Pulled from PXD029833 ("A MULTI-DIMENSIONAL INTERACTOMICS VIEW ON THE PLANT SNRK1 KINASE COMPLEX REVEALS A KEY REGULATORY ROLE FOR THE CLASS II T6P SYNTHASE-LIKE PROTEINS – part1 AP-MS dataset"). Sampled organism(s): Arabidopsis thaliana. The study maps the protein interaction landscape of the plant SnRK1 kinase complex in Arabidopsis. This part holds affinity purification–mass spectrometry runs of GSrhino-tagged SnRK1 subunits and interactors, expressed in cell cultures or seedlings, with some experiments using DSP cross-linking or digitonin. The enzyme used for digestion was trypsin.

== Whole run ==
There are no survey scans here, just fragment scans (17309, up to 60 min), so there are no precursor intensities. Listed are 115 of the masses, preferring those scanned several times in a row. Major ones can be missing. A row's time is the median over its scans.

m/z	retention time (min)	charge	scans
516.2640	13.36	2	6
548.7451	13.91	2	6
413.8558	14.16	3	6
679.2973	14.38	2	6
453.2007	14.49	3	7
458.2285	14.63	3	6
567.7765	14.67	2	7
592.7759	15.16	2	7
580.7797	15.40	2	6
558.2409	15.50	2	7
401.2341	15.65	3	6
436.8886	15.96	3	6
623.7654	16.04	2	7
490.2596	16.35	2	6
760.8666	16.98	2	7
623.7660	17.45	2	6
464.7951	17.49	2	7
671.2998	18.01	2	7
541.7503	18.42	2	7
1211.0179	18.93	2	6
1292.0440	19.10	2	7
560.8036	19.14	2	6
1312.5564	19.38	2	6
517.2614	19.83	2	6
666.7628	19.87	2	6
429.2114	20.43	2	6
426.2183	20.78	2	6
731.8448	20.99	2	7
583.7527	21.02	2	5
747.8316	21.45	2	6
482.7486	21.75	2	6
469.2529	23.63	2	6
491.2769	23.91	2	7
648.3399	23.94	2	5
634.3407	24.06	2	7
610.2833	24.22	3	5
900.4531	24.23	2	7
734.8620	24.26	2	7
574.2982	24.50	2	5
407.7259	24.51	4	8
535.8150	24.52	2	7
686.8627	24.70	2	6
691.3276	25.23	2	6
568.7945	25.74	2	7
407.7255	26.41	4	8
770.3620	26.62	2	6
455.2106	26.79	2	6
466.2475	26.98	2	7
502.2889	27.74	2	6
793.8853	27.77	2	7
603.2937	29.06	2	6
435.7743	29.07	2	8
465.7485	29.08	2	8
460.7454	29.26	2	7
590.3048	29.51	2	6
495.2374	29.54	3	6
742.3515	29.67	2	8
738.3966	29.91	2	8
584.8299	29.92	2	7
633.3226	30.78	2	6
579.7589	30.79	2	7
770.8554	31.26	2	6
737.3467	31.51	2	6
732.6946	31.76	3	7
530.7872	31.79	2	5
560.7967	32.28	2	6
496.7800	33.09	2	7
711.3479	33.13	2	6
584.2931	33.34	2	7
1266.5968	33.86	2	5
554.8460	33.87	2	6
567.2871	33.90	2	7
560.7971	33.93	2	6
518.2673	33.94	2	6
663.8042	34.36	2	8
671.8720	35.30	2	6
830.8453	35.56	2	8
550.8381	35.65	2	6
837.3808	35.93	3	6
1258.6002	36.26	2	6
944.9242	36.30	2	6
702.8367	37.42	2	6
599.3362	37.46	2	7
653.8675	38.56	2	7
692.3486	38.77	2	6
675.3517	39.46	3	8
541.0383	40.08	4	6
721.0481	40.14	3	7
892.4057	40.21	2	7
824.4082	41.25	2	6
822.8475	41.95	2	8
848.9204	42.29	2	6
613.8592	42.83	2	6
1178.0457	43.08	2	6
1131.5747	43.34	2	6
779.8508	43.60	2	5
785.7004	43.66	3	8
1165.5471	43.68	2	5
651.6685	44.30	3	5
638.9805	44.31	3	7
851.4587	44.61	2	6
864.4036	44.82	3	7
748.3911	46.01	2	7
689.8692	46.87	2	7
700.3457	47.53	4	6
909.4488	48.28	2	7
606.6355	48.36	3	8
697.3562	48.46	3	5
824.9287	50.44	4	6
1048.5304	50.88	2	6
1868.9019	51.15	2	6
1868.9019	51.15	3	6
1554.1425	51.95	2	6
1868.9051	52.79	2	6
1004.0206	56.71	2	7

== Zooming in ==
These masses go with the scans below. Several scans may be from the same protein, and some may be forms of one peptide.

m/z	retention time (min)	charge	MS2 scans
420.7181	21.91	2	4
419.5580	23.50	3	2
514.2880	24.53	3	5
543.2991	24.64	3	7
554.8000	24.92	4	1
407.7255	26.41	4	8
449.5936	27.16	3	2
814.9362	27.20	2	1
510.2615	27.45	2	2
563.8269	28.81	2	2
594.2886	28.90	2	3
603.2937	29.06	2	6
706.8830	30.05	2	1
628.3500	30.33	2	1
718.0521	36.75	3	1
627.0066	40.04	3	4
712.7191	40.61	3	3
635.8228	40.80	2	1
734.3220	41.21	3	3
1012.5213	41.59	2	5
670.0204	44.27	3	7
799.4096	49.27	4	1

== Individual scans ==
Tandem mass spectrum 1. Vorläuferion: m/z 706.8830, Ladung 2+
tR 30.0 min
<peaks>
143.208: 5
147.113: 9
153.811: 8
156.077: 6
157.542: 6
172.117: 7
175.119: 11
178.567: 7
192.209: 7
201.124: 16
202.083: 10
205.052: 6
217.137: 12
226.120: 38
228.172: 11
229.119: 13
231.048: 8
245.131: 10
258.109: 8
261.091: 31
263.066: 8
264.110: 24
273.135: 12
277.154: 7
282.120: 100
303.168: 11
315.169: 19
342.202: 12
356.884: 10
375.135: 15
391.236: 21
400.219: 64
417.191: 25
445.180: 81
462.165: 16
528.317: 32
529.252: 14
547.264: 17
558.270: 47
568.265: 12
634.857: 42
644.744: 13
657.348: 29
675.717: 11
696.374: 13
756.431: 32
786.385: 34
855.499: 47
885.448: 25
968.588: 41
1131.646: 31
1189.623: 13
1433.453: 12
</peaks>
Rank 1: SGHYIVEVKPQGV
Estimated probability: 99%
Other possibilities: -
From: Probable alpha,alpha-trehalose-phosphate synthase [UDP-forming] 7 (TPS7, Q9LMI0)
Assignments:
201.124	internal-VE-CO
226.120	internal-PQ
228.172	internal-VK
229.119	internal-VE
264.110	b3-H2O
277.154	internal-YI
282.120	b3
303.168	y3
342.202	internal-IVE
400.219	y4
417.191	a4
445.180	b4
528.317	y5
558.270	b5
634.857	y11²⁺
657.348	b6
756.431	y7
786.385	b7
855.499	y8
885.448	b8
968.588	y9
1131.646	y10

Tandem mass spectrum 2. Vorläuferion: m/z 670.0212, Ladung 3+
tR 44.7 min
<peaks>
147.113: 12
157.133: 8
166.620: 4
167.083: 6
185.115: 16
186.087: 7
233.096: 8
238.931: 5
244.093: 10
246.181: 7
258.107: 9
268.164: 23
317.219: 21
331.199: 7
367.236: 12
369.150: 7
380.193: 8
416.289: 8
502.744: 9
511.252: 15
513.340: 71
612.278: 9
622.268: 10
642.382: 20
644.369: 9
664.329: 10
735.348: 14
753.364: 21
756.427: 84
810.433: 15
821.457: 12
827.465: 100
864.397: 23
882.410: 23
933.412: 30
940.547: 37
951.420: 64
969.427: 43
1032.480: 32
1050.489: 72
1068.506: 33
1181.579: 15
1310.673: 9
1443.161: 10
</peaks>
Rank 1: EMLEHLESVLANEPVAVK
Estimated probability: 99%
Other possibilities: -
From: Probable alpha,alpha-trehalose-phosphate synthase [UDP-forming] 7 (TPS7, Q9LMI0)
Assignments:
147.113	y1
186.087	internal-AN
233.096	a2
244.093	internal-NE
246.181	y2
268.164	internal-PVA
317.219	y3
367.236	internal-PVAV
380.193	internal-LEH
416.289	y4
513.340	y5
622.268	b5-H2O
642.382	y6
735.348	b6-H2O
753.364	b6
756.427	y7
810.433	y8-NH3
827.465	y8
864.397	b7-H2O
882.410	b7
940.547	y9
951.420	b8-H2O
969.427	b8
1050.489	b9-H2O
1068.506	b9
1181.579	b10

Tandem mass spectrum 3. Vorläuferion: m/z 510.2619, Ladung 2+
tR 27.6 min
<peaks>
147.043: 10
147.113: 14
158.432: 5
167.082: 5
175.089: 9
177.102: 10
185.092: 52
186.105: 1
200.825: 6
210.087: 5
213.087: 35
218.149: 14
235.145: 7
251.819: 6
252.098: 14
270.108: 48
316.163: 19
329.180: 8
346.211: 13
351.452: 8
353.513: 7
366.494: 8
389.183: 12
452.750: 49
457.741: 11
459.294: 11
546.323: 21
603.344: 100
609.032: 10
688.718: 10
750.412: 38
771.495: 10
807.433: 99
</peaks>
Rank 1: DPGFGSLQAK
Estimated probability: 99%
Other possibilities: -
From: Probable alpha,alpha-trehalose-phosphate synthase [UDP-forming] 7 (TPS7, Q9LMI0)
Assignments:
147.113	y1
185.092	a2
213.087	b2
218.149	y2
252.098	b3-H2O
270.108	b3
329.180	y3-NH3
346.211	y3
452.750	y9²⁺
459.294	y4
546.323	y5
603.344	y6
750.412	y7
807.433	y8

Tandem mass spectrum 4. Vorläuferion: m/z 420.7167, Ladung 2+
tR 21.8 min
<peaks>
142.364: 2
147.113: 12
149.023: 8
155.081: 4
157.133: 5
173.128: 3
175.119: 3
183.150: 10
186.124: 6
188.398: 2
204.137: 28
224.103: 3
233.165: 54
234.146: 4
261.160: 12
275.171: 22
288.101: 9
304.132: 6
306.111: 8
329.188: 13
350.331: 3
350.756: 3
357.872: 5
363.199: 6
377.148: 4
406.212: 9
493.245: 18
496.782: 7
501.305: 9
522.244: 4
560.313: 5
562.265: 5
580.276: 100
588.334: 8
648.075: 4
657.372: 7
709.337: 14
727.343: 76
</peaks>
Rank 1: IFSSMAGK
Estimated probability: 99%
Other possibilities: -
From: Probable alpha,alpha-trehalose-phosphate synthase [UDP-forming] 7 (TPS7, Q9LMI0)
Assignments:
147.113	y1
186.124	y2-H2O
204.137	y2
233.165	a2
261.160	b2
275.171	y3
288.101	internal-SSM-H2O
306.111	internal-SSM
377.148	internal-SSMA
406.212	y4
493.245	y5
562.265	y6-H2O
580.276	y6
709.337	y7-H2O
727.343	y7

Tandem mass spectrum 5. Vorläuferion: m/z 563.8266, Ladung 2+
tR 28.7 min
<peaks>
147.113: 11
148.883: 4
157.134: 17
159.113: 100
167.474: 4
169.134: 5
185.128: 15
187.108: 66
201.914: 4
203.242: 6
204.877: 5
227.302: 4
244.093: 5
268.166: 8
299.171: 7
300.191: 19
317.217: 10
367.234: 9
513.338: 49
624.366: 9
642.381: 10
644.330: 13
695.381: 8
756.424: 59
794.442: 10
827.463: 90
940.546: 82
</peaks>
Compared with scan 2, the neutral mass is about 881.40 Da lighter. Shared peaks include scan 2's y1, y3, y5, y6, y7, y8 and y9. Shifted by that mass: scan 2's b9 to 187.108 (b2 here).
Rank 1: SVLANEPVAVK
Estimated probability: 99%
Other possibilities: -
From: Probable alpha,alpha-trehalose-phosphate synthase [UDP-forming] 7 (TPS7, Q9LMI0)
Assignments:
147.113	y1
157.134	internal-LA-CO
159.113	a2
185.128	internal-LA
187.108	b2
244.093	internal-NE
268.166	internal-PVA
299.171	internal-LAN
300.191	b3
317.217	y3
367.234	internal-PVAV
513.338	y5
624.366	y6-H2O
642.381	y6
756.424	y7
827.463	y8
940.546	y9

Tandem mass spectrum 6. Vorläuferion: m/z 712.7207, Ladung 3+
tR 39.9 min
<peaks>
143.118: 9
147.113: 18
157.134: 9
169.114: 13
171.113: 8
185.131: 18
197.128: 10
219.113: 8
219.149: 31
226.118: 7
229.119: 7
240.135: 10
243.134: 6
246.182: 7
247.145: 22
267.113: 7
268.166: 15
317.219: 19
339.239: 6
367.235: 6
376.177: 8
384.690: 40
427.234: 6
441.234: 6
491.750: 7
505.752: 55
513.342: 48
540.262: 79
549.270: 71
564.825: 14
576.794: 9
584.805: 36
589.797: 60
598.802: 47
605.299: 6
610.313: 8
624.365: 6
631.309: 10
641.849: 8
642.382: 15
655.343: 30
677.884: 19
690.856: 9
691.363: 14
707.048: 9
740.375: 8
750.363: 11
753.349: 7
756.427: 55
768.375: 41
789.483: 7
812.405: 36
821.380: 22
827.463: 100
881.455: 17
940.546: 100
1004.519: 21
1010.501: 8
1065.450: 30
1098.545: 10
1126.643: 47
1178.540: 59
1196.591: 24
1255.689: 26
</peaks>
Against scan 2, this peptide measures about 128.10 Da heavier. Shared peaks include that scan's y1, y2, y3, y5, y6, y7, y8 and y9. Moved by the same mass: scan 2's b6 to 881.455 (b7 here), b7 to 1010.501 (b8 here), b9 to 1196.591 (b10 here).
Rank 1: KEMLEHLESVLANEPVAVK
Estimated probability: 99%
Other possibilities: -
From: Probable alpha,alpha-trehalose-phosphate synthase [UDP-forming] 7 (TPS7, Q9LMI0)
Assignments:
143.118	internal-VA-CO
147.113	y1
157.134	internal-LA-CO
171.113	internal-VA
185.131	internal-LA
197.128	internal-PV
240.135	b2-H2O
243.134	internal-LE
246.182	y2
268.166	internal-PVA
317.219	y3
367.235	internal-PVAV
376.177	b6-NH3²⁺
384.690	b6²⁺
441.234	b7²⁺
505.752	b8²⁺
513.342	y5
540.262	b9-H2O²⁺
549.270	b9²⁺
589.797	b10-H2O²⁺
598.802	b10²⁺
624.365	y6-H2O
631.309	b5
642.382	y6
655.343	b11²⁺
690.856	b12²⁺
691.363	b12²⁺ iso1
707.048	p-NH3³⁺
740.375	a6
750.363	b6-H2O
756.427	y7
768.375	b6
812.405	b14²⁺
827.463	y8
881.455	b7
940.546	y9
1004.519	y18²⁺
1010.501	b8
1126.643	y11
1196.591	b10
1255.689	y12

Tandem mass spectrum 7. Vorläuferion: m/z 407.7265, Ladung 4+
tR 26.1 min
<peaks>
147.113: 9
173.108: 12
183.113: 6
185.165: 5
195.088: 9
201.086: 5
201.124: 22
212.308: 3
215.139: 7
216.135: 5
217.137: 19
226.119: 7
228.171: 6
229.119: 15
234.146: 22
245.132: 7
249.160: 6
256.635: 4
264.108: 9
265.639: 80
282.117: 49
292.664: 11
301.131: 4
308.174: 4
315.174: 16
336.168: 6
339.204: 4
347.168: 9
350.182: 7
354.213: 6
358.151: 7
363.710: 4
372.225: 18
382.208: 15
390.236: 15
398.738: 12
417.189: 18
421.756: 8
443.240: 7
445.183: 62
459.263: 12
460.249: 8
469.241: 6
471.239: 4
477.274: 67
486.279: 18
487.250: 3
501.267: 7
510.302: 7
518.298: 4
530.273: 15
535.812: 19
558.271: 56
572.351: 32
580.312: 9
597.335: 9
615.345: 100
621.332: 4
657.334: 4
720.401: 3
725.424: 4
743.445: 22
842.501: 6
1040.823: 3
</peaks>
Compared with scan 1, this peptide measures about 215.13 Da heavier. The peaks in common include that scan's b3, b4, b5 and b6. Moved by the same mass: that scan's y3 to 518.298 (y5 here), y4 to 615.345 (y6 here), y5 to 743.445 (y7 here).
Rank 1: SGHYIVEVKPQGVSK
Estimated probability: 99%
Other possibilities: -
From: Probable alpha,alpha-trehalose-phosphate synthase [UDP-forming] 7 (TPS7, Q9LMI0)
Assignments:
147.113	y1
195.088	internal-GH
201.124	internal-VE-CO
216.135	y2-H2O
226.119	internal-PQ
228.171	internal-VK
229.119	internal-VE
234.146	y2
264.108	b3-H2O
282.117	b3
301.131	internal-HY
308.174	y6²⁺
354.213	internal-KPQ
358.151	internal-GHY
363.710	y7-NH3²⁺
372.225	y7²⁺
382.208	internal-PQGV
390.236	y4
417.189	a4
421.756	y8²⁺
445.183	b4
469.241	internal-PQGVS
477.274	y9-H2O²⁺
486.279	y9²⁺
501.267	y5-NH3
518.298	y5
530.273	a5
535.812	y10²⁺
558.271	b5
597.335	y6-H2O
615.345	y6
657.334	b6
725.424	y7-H2O
743.445	y7
842.501	y8

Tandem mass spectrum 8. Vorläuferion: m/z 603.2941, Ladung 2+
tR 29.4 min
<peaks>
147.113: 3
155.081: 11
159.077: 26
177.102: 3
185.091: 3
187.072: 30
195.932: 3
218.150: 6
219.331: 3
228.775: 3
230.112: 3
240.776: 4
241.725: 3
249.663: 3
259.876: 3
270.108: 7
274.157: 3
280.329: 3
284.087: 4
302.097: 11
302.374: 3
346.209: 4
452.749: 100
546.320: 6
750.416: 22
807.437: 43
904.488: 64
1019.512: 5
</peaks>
Against scan 3, the neutral mass is about 186.06 Da heavier. Shared peaks include that scan's y1, y2, y3, y5, y7, y8 and y9²⁺.
Rank 1: DADPGFGSLQAK
Estimated probability: 99%
Other possibilities: -
From: Probable alpha,alpha-trehalose-phosphate synthase [UDP-forming] 7 (TPS7, Q9LMI0)
Assignments:
147.113	y1
155.081	internal-PG
159.077	a2
187.072	b2
218.150	y2
270.108	internal-DPG
284.087	b3-H2O
302.097	b3
346.209	y3
452.749	y9²⁺
546.320	y5
750.416	y7
807.437	y8
904.488	y9
1019.512	y10

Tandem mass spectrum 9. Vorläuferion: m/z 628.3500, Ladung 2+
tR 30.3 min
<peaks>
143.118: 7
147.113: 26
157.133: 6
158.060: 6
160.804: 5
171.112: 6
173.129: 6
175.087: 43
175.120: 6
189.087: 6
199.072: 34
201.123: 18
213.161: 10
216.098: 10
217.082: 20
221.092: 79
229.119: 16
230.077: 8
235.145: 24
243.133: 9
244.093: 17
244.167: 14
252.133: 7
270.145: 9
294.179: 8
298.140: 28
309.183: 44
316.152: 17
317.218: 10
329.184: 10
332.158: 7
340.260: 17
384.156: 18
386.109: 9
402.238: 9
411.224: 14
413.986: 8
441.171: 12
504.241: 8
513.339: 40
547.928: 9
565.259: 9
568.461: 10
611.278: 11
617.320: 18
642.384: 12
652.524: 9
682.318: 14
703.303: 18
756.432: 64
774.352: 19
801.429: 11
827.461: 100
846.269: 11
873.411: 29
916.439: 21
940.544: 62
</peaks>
Against scan 5, the neutral mass is about 129.05 Da heavier. Recurring here: that scan's y1, y3, y5, y6, y7, y8 and y9. Shifted by that mass: scan 5's b2 to 316.152 (b3 here).
Rank 1: ESVLANEPVAVK
Estimated probability: 99%
Other possibilities: -
From: Probable alpha,alpha-trehalose-phosphate synthase [UDP-forming] 7 (TPS7, Q9LMI0)
Assignments:
143.118	internal-VA-CO
147.113	y1
171.112	internal-VA
189.087	a2
199.072	b2-H2O
213.161	internal-VL
216.098	internal-NE-CO
217.082	b2
244.093	internal-NE
298.140	b3-H2O
316.152	b3
317.218	y3
411.224	b4-H2O
513.339	y5
642.384	y6
756.432	y7
827.461	y8
940.544	y9

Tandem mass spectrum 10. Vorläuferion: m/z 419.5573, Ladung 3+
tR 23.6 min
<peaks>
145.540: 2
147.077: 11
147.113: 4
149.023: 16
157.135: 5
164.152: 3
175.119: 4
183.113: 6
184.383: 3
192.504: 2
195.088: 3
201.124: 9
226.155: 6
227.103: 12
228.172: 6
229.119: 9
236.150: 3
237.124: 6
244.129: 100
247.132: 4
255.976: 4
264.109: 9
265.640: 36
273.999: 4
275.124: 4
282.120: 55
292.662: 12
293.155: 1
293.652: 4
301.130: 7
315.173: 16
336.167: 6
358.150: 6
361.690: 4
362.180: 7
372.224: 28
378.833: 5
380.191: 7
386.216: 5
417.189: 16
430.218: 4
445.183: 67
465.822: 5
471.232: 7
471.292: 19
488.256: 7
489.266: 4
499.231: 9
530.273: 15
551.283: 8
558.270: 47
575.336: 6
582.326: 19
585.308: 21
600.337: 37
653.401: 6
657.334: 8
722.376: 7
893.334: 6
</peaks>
Against scan 1, the neutral mass is about 156.10 Da lighter. Recurring here: that scan's b3, b4, b5 and b6. Shifted by that mass: that scan's y5 to 372.224 (y3 here), y7 to 600.337 (y5 here).
Rank 1: SGHYIVEVKPQ
Estimated probability: 99%
Other possibilities: -
From: Probable alpha,alpha-trehalose-phosphate synthase [UDP-forming] 7 (TPS7, Q9LMI0)
Assignments:
147.077	y1
195.088	internal-GH
201.124	internal-VE-CO
226.155	internal-KP
227.103	y2-NH3
228.172	internal-VK
229.119	internal-VE
236.150	y4²⁺
244.129	y2
264.109	b3-H2O
282.120	b3
301.130	internal-HY
358.150	internal-GHY
372.224	y3
417.189	a4
445.183	b4
471.232	internal-GHYI
471.292	y4
530.273	a5
558.270	b5
582.326	y5-H2O
600.337	y5
657.334	b6

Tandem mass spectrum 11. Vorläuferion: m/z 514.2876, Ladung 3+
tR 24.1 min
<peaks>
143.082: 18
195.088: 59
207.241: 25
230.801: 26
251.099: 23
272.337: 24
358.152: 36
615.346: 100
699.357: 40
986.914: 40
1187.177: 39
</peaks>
Rank 1: GHYIVEVKPQGVSK
Estimated probability: 90%
Other possibilities: -
From: Probable alpha,alpha-trehalose-phosphate synthase [UDP-forming] 7 (TPS7, Q9LMI0)
Assignments:
195.088	b2
358.152	b3
615.346	y6
699.357	b6

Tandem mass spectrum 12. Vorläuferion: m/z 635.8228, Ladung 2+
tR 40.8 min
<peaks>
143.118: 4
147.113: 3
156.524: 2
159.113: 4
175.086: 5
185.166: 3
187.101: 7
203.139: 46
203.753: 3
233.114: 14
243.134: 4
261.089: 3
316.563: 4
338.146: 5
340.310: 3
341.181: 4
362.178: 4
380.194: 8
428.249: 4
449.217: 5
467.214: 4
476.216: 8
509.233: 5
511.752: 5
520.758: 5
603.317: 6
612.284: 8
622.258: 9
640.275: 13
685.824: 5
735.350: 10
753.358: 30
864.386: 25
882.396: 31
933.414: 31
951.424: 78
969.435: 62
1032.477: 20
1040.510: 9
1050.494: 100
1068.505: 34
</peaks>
Against scan 2, this peptide measures about 737.41 Da lighter. The peaks in common include scan 2's b6, b7, b8 and b9. Moved by the same mass: that scan's y9 to 203.139 (y2 here).
Rank 1: EMLEHLESVLA
Estimated probability: 99%
Other possibilities: -
From: Probable alpha,alpha-trehalose-phosphate synthase [UDP-forming] 7 (TPS7, Q9LMI0)
Assignments:
203.139	y2
243.134	internal-LE
261.089	b2
380.194	internal-LEH
476.216	b8-H2O²⁺
509.233	internal-EHLE
612.284	a5
622.258	b5-H2O
640.275	b5
735.350	b6-H2O
753.358	b6
864.386	b7-H2O
882.396	b7
951.424	b8-H2O
969.435	b8
1040.510	a9
1050.494	b9-H2O
1068.505	b9

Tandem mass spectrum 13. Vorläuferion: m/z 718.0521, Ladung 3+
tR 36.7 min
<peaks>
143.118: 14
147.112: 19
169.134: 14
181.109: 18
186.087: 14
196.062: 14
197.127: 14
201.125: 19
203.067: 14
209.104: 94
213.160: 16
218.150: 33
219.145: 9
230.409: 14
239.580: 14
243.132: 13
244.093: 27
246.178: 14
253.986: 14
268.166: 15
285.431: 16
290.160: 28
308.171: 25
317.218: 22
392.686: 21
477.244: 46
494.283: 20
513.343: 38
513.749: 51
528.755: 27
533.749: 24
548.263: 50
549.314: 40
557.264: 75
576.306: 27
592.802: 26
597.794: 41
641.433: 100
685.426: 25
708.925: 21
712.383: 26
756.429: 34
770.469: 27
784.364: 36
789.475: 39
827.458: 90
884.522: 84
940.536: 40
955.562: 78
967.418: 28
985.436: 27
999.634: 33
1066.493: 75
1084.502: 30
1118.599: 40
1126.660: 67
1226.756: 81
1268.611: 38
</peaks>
Compared with scan 6, the neutral mass is about 15.99 Da heavier. Recurring here: scan 6's y1, y2, y3, y5, y7, y8, y9 and y11. Moved by the same mass, divided by the ion's charge: that scan's b6 to 784.364, b6²⁺ to 392.686, b8²⁺ to 513.749, b9²⁺ to 557.264.
Rank 1: KEM[+15.9949]LEHLESVLANEPVAVK
Estimated probability: 98%
Other possibilities: -
From: Probable alpha,alpha-trehalose-phosphate synthase [UDP-forming] 7 (TPS7, Q9LMI0)
Assignments:
147.112	y1
246.178	y2
268.166	internal-PVA
317.218	y3
392.686	b6²⁺
513.343	y5
513.749	b8²⁺
548.263	b9-H2O²⁺
557.264	b9²⁺
597.794	b10-H2O²⁺
712.383	p-NH3³⁺
756.429	y7
784.364	b6
827.458	y8
940.536	y9
1126.660	y11

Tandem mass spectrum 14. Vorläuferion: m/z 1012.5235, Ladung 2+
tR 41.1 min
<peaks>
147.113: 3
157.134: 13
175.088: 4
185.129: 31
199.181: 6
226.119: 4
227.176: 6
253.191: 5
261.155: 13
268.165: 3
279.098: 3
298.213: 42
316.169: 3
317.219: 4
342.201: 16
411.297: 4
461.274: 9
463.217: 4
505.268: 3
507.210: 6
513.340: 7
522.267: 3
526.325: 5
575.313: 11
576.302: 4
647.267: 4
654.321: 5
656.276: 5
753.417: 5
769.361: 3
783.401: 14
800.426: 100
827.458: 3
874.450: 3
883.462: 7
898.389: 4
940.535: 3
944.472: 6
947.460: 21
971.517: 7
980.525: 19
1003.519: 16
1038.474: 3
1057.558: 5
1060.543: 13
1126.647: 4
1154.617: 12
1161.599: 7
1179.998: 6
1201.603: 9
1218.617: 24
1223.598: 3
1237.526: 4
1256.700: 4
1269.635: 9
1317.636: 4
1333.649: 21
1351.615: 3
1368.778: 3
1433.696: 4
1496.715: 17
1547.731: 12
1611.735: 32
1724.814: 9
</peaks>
Against scan 2, this peptide measures about 15.99 Da heavier. Shared peaks include scan 2's y1, y3, y5, y8 and y9. Moved by the same mass: scan 2's b6 to 769.361, b7 to 898.389.
Rank 1: EM[+15.9949]LEHLESVLANEPVAVK
Estimated probability: 90%
Other possibilities: -
From: Probable alpha,alpha-trehalose-phosphate synthase [UDP-forming] 7 (TPS7, Q9LMI0)
Assignments:
147.113	y1
317.219	y3
513.340	y5
656.276	b5
753.417	y14²⁺
769.361	b6
827.458	y8
898.389	b7
940.535	y9
980.525	p-CH4SO²⁺
1003.519	p-H2O²⁺
1126.647	y11
1368.778	y13

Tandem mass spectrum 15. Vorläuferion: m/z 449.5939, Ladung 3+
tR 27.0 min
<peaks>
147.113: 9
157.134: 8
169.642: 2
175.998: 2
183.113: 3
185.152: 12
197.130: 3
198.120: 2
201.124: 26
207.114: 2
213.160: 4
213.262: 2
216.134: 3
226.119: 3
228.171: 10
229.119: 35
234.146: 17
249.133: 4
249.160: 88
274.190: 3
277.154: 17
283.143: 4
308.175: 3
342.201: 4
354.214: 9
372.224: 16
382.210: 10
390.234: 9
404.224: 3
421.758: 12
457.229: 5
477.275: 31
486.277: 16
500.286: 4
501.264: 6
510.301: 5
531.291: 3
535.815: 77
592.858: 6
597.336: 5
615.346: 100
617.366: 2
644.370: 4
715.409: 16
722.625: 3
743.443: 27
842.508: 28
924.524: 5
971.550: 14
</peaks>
Relative to scan 7, this peptide measures about 281.12 Da lighter. Recurring here: scan 7's y6, y6²⁺, y7, y7²⁺, y8, y8²⁺, y9²⁺ and y10²⁺. Shifted by that mass: scan 7's b5 to 277.154 (b2 here).
Rank 1: YIVEVKPQGVSK
Estimated probability: 99%
Other possibilities: -
From: Probable alpha,alpha-trehalose-phosphate synthase [UDP-forming] 7 (TPS7, Q9LMI0)
Assignments:
147.113	y1
201.124	internal-VE-CO
213.160	internal-IV
216.134	y2-H2O
226.119	internal-PQ
228.171	internal-VK
229.119	internal-VE
234.146	y2
249.160	a2
277.154	b2
308.175	y6²⁺
342.201	internal-IVE
354.214	internal-KPQ
372.224	y7²⁺
382.210	internal-PQGV
390.234	y4
421.758	y8²⁺
477.275	y9-H2O²⁺
486.277	y9²⁺
500.286	y5-H2O
501.264	y5-NH3
535.815	y10²⁺
597.336	y6-H2O
615.346	y6
715.409	b6-NH3
743.443	y7
842.508	y8
971.550	y9

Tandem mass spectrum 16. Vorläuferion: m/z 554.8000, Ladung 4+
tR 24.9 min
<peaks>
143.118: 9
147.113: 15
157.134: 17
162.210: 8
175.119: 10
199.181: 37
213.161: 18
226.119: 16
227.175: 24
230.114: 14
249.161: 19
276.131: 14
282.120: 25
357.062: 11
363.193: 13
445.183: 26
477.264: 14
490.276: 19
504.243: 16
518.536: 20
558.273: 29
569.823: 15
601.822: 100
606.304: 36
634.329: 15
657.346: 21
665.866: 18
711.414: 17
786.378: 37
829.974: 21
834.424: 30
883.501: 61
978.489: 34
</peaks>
Rank 1: SGHYIVEVKPQGVSKGSVSEK as its M+1 isotope
Estimated probability: 99%
Other possibilities: -
From: Probable alpha,alpha-trehalose-phosphate synthase [UDP-forming] 7 (TPS7, Q9LMI0)
Assignments:
147.113	y1
213.161	internal-IV
226.119	internal-PQ
282.120	b3
363.193	y3
445.183	b4
477.264	y14³⁺
518.536	y19⁴⁺
558.273	b5
601.822	y12²⁺
606.304	y6
657.346	b6
665.866	y13²⁺
786.378	b7

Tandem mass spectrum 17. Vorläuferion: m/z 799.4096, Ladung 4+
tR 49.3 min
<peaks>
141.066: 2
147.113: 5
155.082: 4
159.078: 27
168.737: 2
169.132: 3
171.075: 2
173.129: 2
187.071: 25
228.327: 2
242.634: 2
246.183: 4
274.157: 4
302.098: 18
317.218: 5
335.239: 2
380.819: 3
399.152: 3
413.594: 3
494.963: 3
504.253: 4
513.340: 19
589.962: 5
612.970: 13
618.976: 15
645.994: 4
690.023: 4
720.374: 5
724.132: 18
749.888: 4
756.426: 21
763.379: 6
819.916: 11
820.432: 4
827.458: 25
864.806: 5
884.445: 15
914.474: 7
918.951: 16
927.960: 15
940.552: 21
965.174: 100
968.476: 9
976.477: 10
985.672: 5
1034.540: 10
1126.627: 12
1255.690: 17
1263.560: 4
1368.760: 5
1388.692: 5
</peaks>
Against scan 6, the neutral mass is about 1058.47 Da heavier. Shared peaks include scan 6's y1, y2, y3, y5, y7, y8, y9 and y12.
Rank 1: DADPGFGSLQAKEMLEHLESVLANEPVAVK
Estimated probability: 90%
Other possibilities: -
From: Probable alpha,alpha-trehalose-phosphate synthase [UDP-forming] 7 (TPS7, Q9LMI0)
Assignments:
147.113	y1
155.082	internal-PG
159.078	a2
187.071	b2
246.183	y2
302.098	b3
317.218	y3
399.152	b4
513.340	y5
724.132	y27⁴⁺
756.426	y7
827.458	y8
864.806	y24³⁺
940.552	y9
965.174	y27³⁺
1255.690	y12
1368.760	y13

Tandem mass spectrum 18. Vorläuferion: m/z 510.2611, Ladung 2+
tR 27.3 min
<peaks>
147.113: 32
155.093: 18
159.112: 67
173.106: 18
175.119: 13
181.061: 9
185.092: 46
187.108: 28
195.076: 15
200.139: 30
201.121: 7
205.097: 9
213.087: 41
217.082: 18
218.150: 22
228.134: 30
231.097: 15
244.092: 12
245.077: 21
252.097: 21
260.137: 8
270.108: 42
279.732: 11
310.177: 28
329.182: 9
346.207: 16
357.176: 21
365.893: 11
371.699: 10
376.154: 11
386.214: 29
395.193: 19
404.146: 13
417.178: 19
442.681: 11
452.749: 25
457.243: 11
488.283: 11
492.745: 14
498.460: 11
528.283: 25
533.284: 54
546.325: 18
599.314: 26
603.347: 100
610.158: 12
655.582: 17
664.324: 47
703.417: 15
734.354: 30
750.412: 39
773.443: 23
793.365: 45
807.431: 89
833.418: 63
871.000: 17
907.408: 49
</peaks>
Same precursor as scan 3 and at about the same time. Shared peaks include that scan's y1, y2, y3, y5, y6, y7, y8 and y9²⁺.
Rank 1: DPGFGSLQAK
Estimated probability: 99%
Other possibilities: -
From: Probable alpha,alpha-trehalose-phosphate synthase [UDP-forming] 7 (TPS7, Q9LMI0)
Assignments:
147.113	y1
185.092	a2
195.076	b2-H2O
200.139	y2-H2O
201.121	y2-NH3
213.087	b2
218.150	y2
252.097	b3-H2O
270.108	b3
329.182	y3-NH3
346.207	y3
417.178	b4
452.749	y9²⁺
546.325	y5
603.347	y6
750.412	y7
807.431	y8

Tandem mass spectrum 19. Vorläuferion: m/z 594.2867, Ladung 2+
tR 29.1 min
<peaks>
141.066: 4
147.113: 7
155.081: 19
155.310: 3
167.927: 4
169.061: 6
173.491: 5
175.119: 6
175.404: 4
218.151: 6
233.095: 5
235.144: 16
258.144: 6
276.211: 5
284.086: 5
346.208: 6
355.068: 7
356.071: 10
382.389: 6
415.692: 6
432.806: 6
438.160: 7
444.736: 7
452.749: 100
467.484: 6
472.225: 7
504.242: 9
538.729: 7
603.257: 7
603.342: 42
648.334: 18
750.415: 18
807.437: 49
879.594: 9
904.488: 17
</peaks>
Compared with scan 8, the neutral mass is about 18.01 Da lighter. Recurring here: that scan's y1, y2, y3, y7, y8, y9 and y9²⁺. Shifted by that mass: scan 8's b2 to 169.061, b3 to 284.086.
Rank 1: D[-18.0106]ADPGFGSLQAK
Estimated probability: 80%
Other possibilities: DAD[-18.0106]PGFGSLQAK (prob. 10%)
The doubt is over which residue is modified.
From: Probable alpha,alpha-trehalose-phosphate synthase [UDP-forming] 7 (TPS7, Q9LMI0)
Assignments, taking the likeliest candidate:
141.066	a2
147.113	y1
155.081	internal-PG
169.061	b2
218.151	y2
258.144	internal-GSL
284.086	b3
346.208	y3
438.160	b5
452.749	y9²⁺
603.342	y6
750.415	y7
807.437	y8
904.488	y9

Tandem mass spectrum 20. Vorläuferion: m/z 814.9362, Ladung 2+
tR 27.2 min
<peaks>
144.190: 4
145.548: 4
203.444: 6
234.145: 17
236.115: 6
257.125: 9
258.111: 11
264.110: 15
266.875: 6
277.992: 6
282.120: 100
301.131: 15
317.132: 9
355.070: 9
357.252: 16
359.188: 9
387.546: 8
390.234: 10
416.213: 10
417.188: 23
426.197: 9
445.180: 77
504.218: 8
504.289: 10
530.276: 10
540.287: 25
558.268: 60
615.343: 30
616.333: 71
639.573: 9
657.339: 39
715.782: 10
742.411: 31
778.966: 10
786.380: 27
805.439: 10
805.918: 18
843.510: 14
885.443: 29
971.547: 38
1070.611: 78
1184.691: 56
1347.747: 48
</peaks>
Compared with scan 7, the neutral mass is about 0.98 Da heavier. Recurring here: that scan's b3, b4, b5, b6, y2 and y4. Moved by the same mass: scan 7's y6 to 616.333.
Rank 1: SGHYIVEVKPQ[+0.9840]GVSK
Estimated probability: 95%
Other possibilities: -
From: Probable alpha,alpha-trehalose-phosphate synthase [UDP-forming] 7 (TPS7, Q9LMI0)
Assignments:
234.145	y2
264.110	b3-H2O
282.120	b3
301.131	internal-HY
390.234	y4
417.188	a4
445.180	b4
530.276	a5
558.268	b5
616.333	y6
657.339	b6
786.380	b7
885.443	b8
1184.691	y11
1347.747	y12

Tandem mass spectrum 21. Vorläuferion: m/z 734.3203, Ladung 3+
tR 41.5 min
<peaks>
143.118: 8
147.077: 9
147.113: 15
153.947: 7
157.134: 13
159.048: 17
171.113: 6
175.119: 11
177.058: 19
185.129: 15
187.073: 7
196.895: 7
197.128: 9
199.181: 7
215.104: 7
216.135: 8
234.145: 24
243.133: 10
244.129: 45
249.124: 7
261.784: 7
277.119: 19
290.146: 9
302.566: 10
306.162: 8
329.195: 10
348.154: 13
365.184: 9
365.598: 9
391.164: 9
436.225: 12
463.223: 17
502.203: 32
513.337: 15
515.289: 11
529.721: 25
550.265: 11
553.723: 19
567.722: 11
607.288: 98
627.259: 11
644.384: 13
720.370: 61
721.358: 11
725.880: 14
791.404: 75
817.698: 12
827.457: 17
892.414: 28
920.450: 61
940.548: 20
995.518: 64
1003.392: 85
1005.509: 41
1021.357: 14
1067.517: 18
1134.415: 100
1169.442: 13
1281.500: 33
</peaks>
Rank 1: IGDDRSDEDMFEAIGNAMSK
Estimated probability: 99%
Other possibilities: -
From: Probable alpha,alpha-trehalose-phosphate synthase [UDP-forming] 7 (TPS7, Q9LMI0)
Assignments:
143.118	a2
147.113	y1
157.134	internal-AI-CO
171.113	b2
185.129	internal-AI
216.135	y2-H2O
234.145	y2
249.124	internal-FE-CO
277.119	internal-FE
348.154	y3-NH3
365.184	y3
436.225	y4
502.203	b9²⁺
550.265	y5
567.722	b10²⁺
607.288	y6
720.370	y7
791.404	y8
920.450	y9
1003.392	b9
1067.517	y10
1281.500	b11

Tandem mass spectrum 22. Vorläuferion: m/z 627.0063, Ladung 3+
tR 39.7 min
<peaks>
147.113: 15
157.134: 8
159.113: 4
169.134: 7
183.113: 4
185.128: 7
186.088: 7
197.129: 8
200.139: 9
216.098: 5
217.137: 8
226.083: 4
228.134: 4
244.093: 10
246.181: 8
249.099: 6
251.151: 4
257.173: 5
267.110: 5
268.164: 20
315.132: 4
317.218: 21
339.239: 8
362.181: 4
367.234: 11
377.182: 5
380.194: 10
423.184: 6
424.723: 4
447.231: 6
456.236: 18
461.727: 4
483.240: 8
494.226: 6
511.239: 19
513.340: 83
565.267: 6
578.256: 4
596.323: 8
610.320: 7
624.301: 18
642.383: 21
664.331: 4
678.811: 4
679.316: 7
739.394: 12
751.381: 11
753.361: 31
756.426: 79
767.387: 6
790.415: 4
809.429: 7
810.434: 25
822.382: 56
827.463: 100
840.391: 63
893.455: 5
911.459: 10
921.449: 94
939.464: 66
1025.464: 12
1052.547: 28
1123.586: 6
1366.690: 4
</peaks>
Relative to scan 2, this peptide measures about 129.04 Da lighter. Recurring here: scan 2's y1, y2, y3, y5, y6, y7 and y8. Shifted by that mass: that scan's b7 to 753.361 (b6 here), b8 to 840.391 (b7 here), b9 to 939.464 (b8 here), b10 to 1052.547 (b9 here).
Rank 1: MLEHLESVLANEPVAVK
Estimated probability: 99%
Other possibilities: -
From: Probable alpha,alpha-trehalose-phosphate synthase [UDP-forming] 7 (TPS7, Q9LMI0)
Assignments:
147.113	y1
157.134	internal-LA-CO
159.113	y3²⁺
169.134	internal-PV-CO
185.128	internal-LA
186.088	internal-AN
197.129	internal-PV
216.098	internal-NE-CO
217.137	a2
226.083	internal-NE-H2O
244.093	internal-NE
246.181	y2
249.099	internal-EH-H2O
251.151	internal-HL
257.173	y5²⁺
267.110	internal-EH
268.164	internal-PVA
315.132	internal-ANE
317.218	y3
362.181	internal-LEH-H2O
367.234	internal-PVAV
377.182	b6²⁺
380.194	internal-LEH
483.240	a4
511.239	b4
513.340	y5
642.383	y6
739.394	y7-NH3
753.361	b6
756.426	y7
809.429	y15-NH3²⁺
810.434	y8-NH3
822.382	b7-H2O
827.463	y8
840.391	b7
921.449	b8-H2O
939.464	b8
1052.547	b9
1123.586	b10

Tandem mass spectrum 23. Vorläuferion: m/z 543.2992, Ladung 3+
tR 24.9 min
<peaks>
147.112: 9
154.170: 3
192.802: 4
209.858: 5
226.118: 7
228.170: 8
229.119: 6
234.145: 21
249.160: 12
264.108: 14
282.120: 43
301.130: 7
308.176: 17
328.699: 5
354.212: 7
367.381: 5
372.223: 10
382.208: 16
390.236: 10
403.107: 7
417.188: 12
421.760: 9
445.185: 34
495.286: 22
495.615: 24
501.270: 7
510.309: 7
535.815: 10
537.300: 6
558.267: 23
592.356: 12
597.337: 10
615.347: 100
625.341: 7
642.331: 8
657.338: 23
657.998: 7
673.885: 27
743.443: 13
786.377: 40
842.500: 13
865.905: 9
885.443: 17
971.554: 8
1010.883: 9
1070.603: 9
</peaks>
Same neutral mass as scan 7, at another charge. Shared peaks include that scan's y4, y6, y6²⁺, y7, y7²⁺, y8, y8²⁺ and y10²⁺.
Rank 1: SGHYIVEVKPQGVSK
Estimated probability: 99%
Other possibilities: -
From: Probable alpha,alpha-trehalose-phosphate synthase [UDP-forming] 7 (TPS7, Q9LMI0)
Assignments:
147.112	y1
226.118	internal-PQ
228.170	internal-VK
229.119	internal-VE
234.145	y2
264.108	b3-H2O
282.120	b3
301.130	internal-HY
308.176	y6²⁺
354.212	internal-KPQ
372.223	y7²⁺
382.208	internal-PQGV
390.236	y4
417.188	a4
421.760	y8²⁺
445.185	b4
501.270	y5-NH3
535.815	y10²⁺
537.300	p-H2O³⁺
558.267	b5
592.356	y11²⁺
597.337	y6-H2O
615.347	y6
657.338	b6
673.885	y12²⁺
743.443	y7
786.377	b7
842.500	y8
885.443	b8
971.554	y9

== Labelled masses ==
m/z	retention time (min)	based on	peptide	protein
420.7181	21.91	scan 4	IFSSMAGK	TPS7
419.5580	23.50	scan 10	SGHYIVEVKPQ	TPS7
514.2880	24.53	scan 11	GHYIVEVKPQGVSK	TPS7
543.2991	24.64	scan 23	SGHYIVEVKPQGVSK	TPS7
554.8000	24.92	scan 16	SGHYIVEVKPQGVSKGSVSEK as its M+1 isotope	TPS7
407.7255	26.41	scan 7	SGHYIVEVKPQGVSK	TPS7
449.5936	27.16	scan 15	YIVEVKPQGVSK	TPS7
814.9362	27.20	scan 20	SGHYIVEVKPQ[+0.9840]GVSK	TPS7
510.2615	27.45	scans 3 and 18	DPGFGSLQAK	TPS7
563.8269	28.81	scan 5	SVLANEPVAVK	TPS7
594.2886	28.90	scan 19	D[-18.0106]ADPGFGSLQAK (site uncertain)	TPS7
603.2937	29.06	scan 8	DADPGFGSLQAK	TPS7
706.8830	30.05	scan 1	SGHYIVEVKPQGV	TPS7
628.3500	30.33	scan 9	ESVLANEPVAVK	TPS7
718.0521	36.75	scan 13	KEM[+15.9949]LEHLESVLANEPVAVK	TPS7
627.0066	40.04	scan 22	MLEHLESVLANEPVAVK	TPS7
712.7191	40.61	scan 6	KEMLEHLESVLANEPVAVK	TPS7
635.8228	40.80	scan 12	EMLEHLESVLA	TPS7
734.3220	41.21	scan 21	IGDDRSDEDMFEAIGNAMSK	TPS7
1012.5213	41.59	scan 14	EM[+15.9949]LEHLESVLANEPVAVK	TPS7
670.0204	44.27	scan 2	EMLEHLESVLANEPVAVK	TPS7
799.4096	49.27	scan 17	DADPGFGSLQAKEMLEHLESVLANEPVAVK	TPS7

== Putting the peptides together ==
- Scans 1, 2, 3, 4, 5, 6, 7, 8, 9, 10, 11, 12, 13, 14, 15, 16, 17, 18, 19, 20, 21, 22 and 23: 17 peptides of Probable alpha,alpha-trehalose-phosphate synthase [UDP-forming] 7 (TPS7, Q9LMI0). These scans cover residues 708-766 and 776-795 of its 851 residues.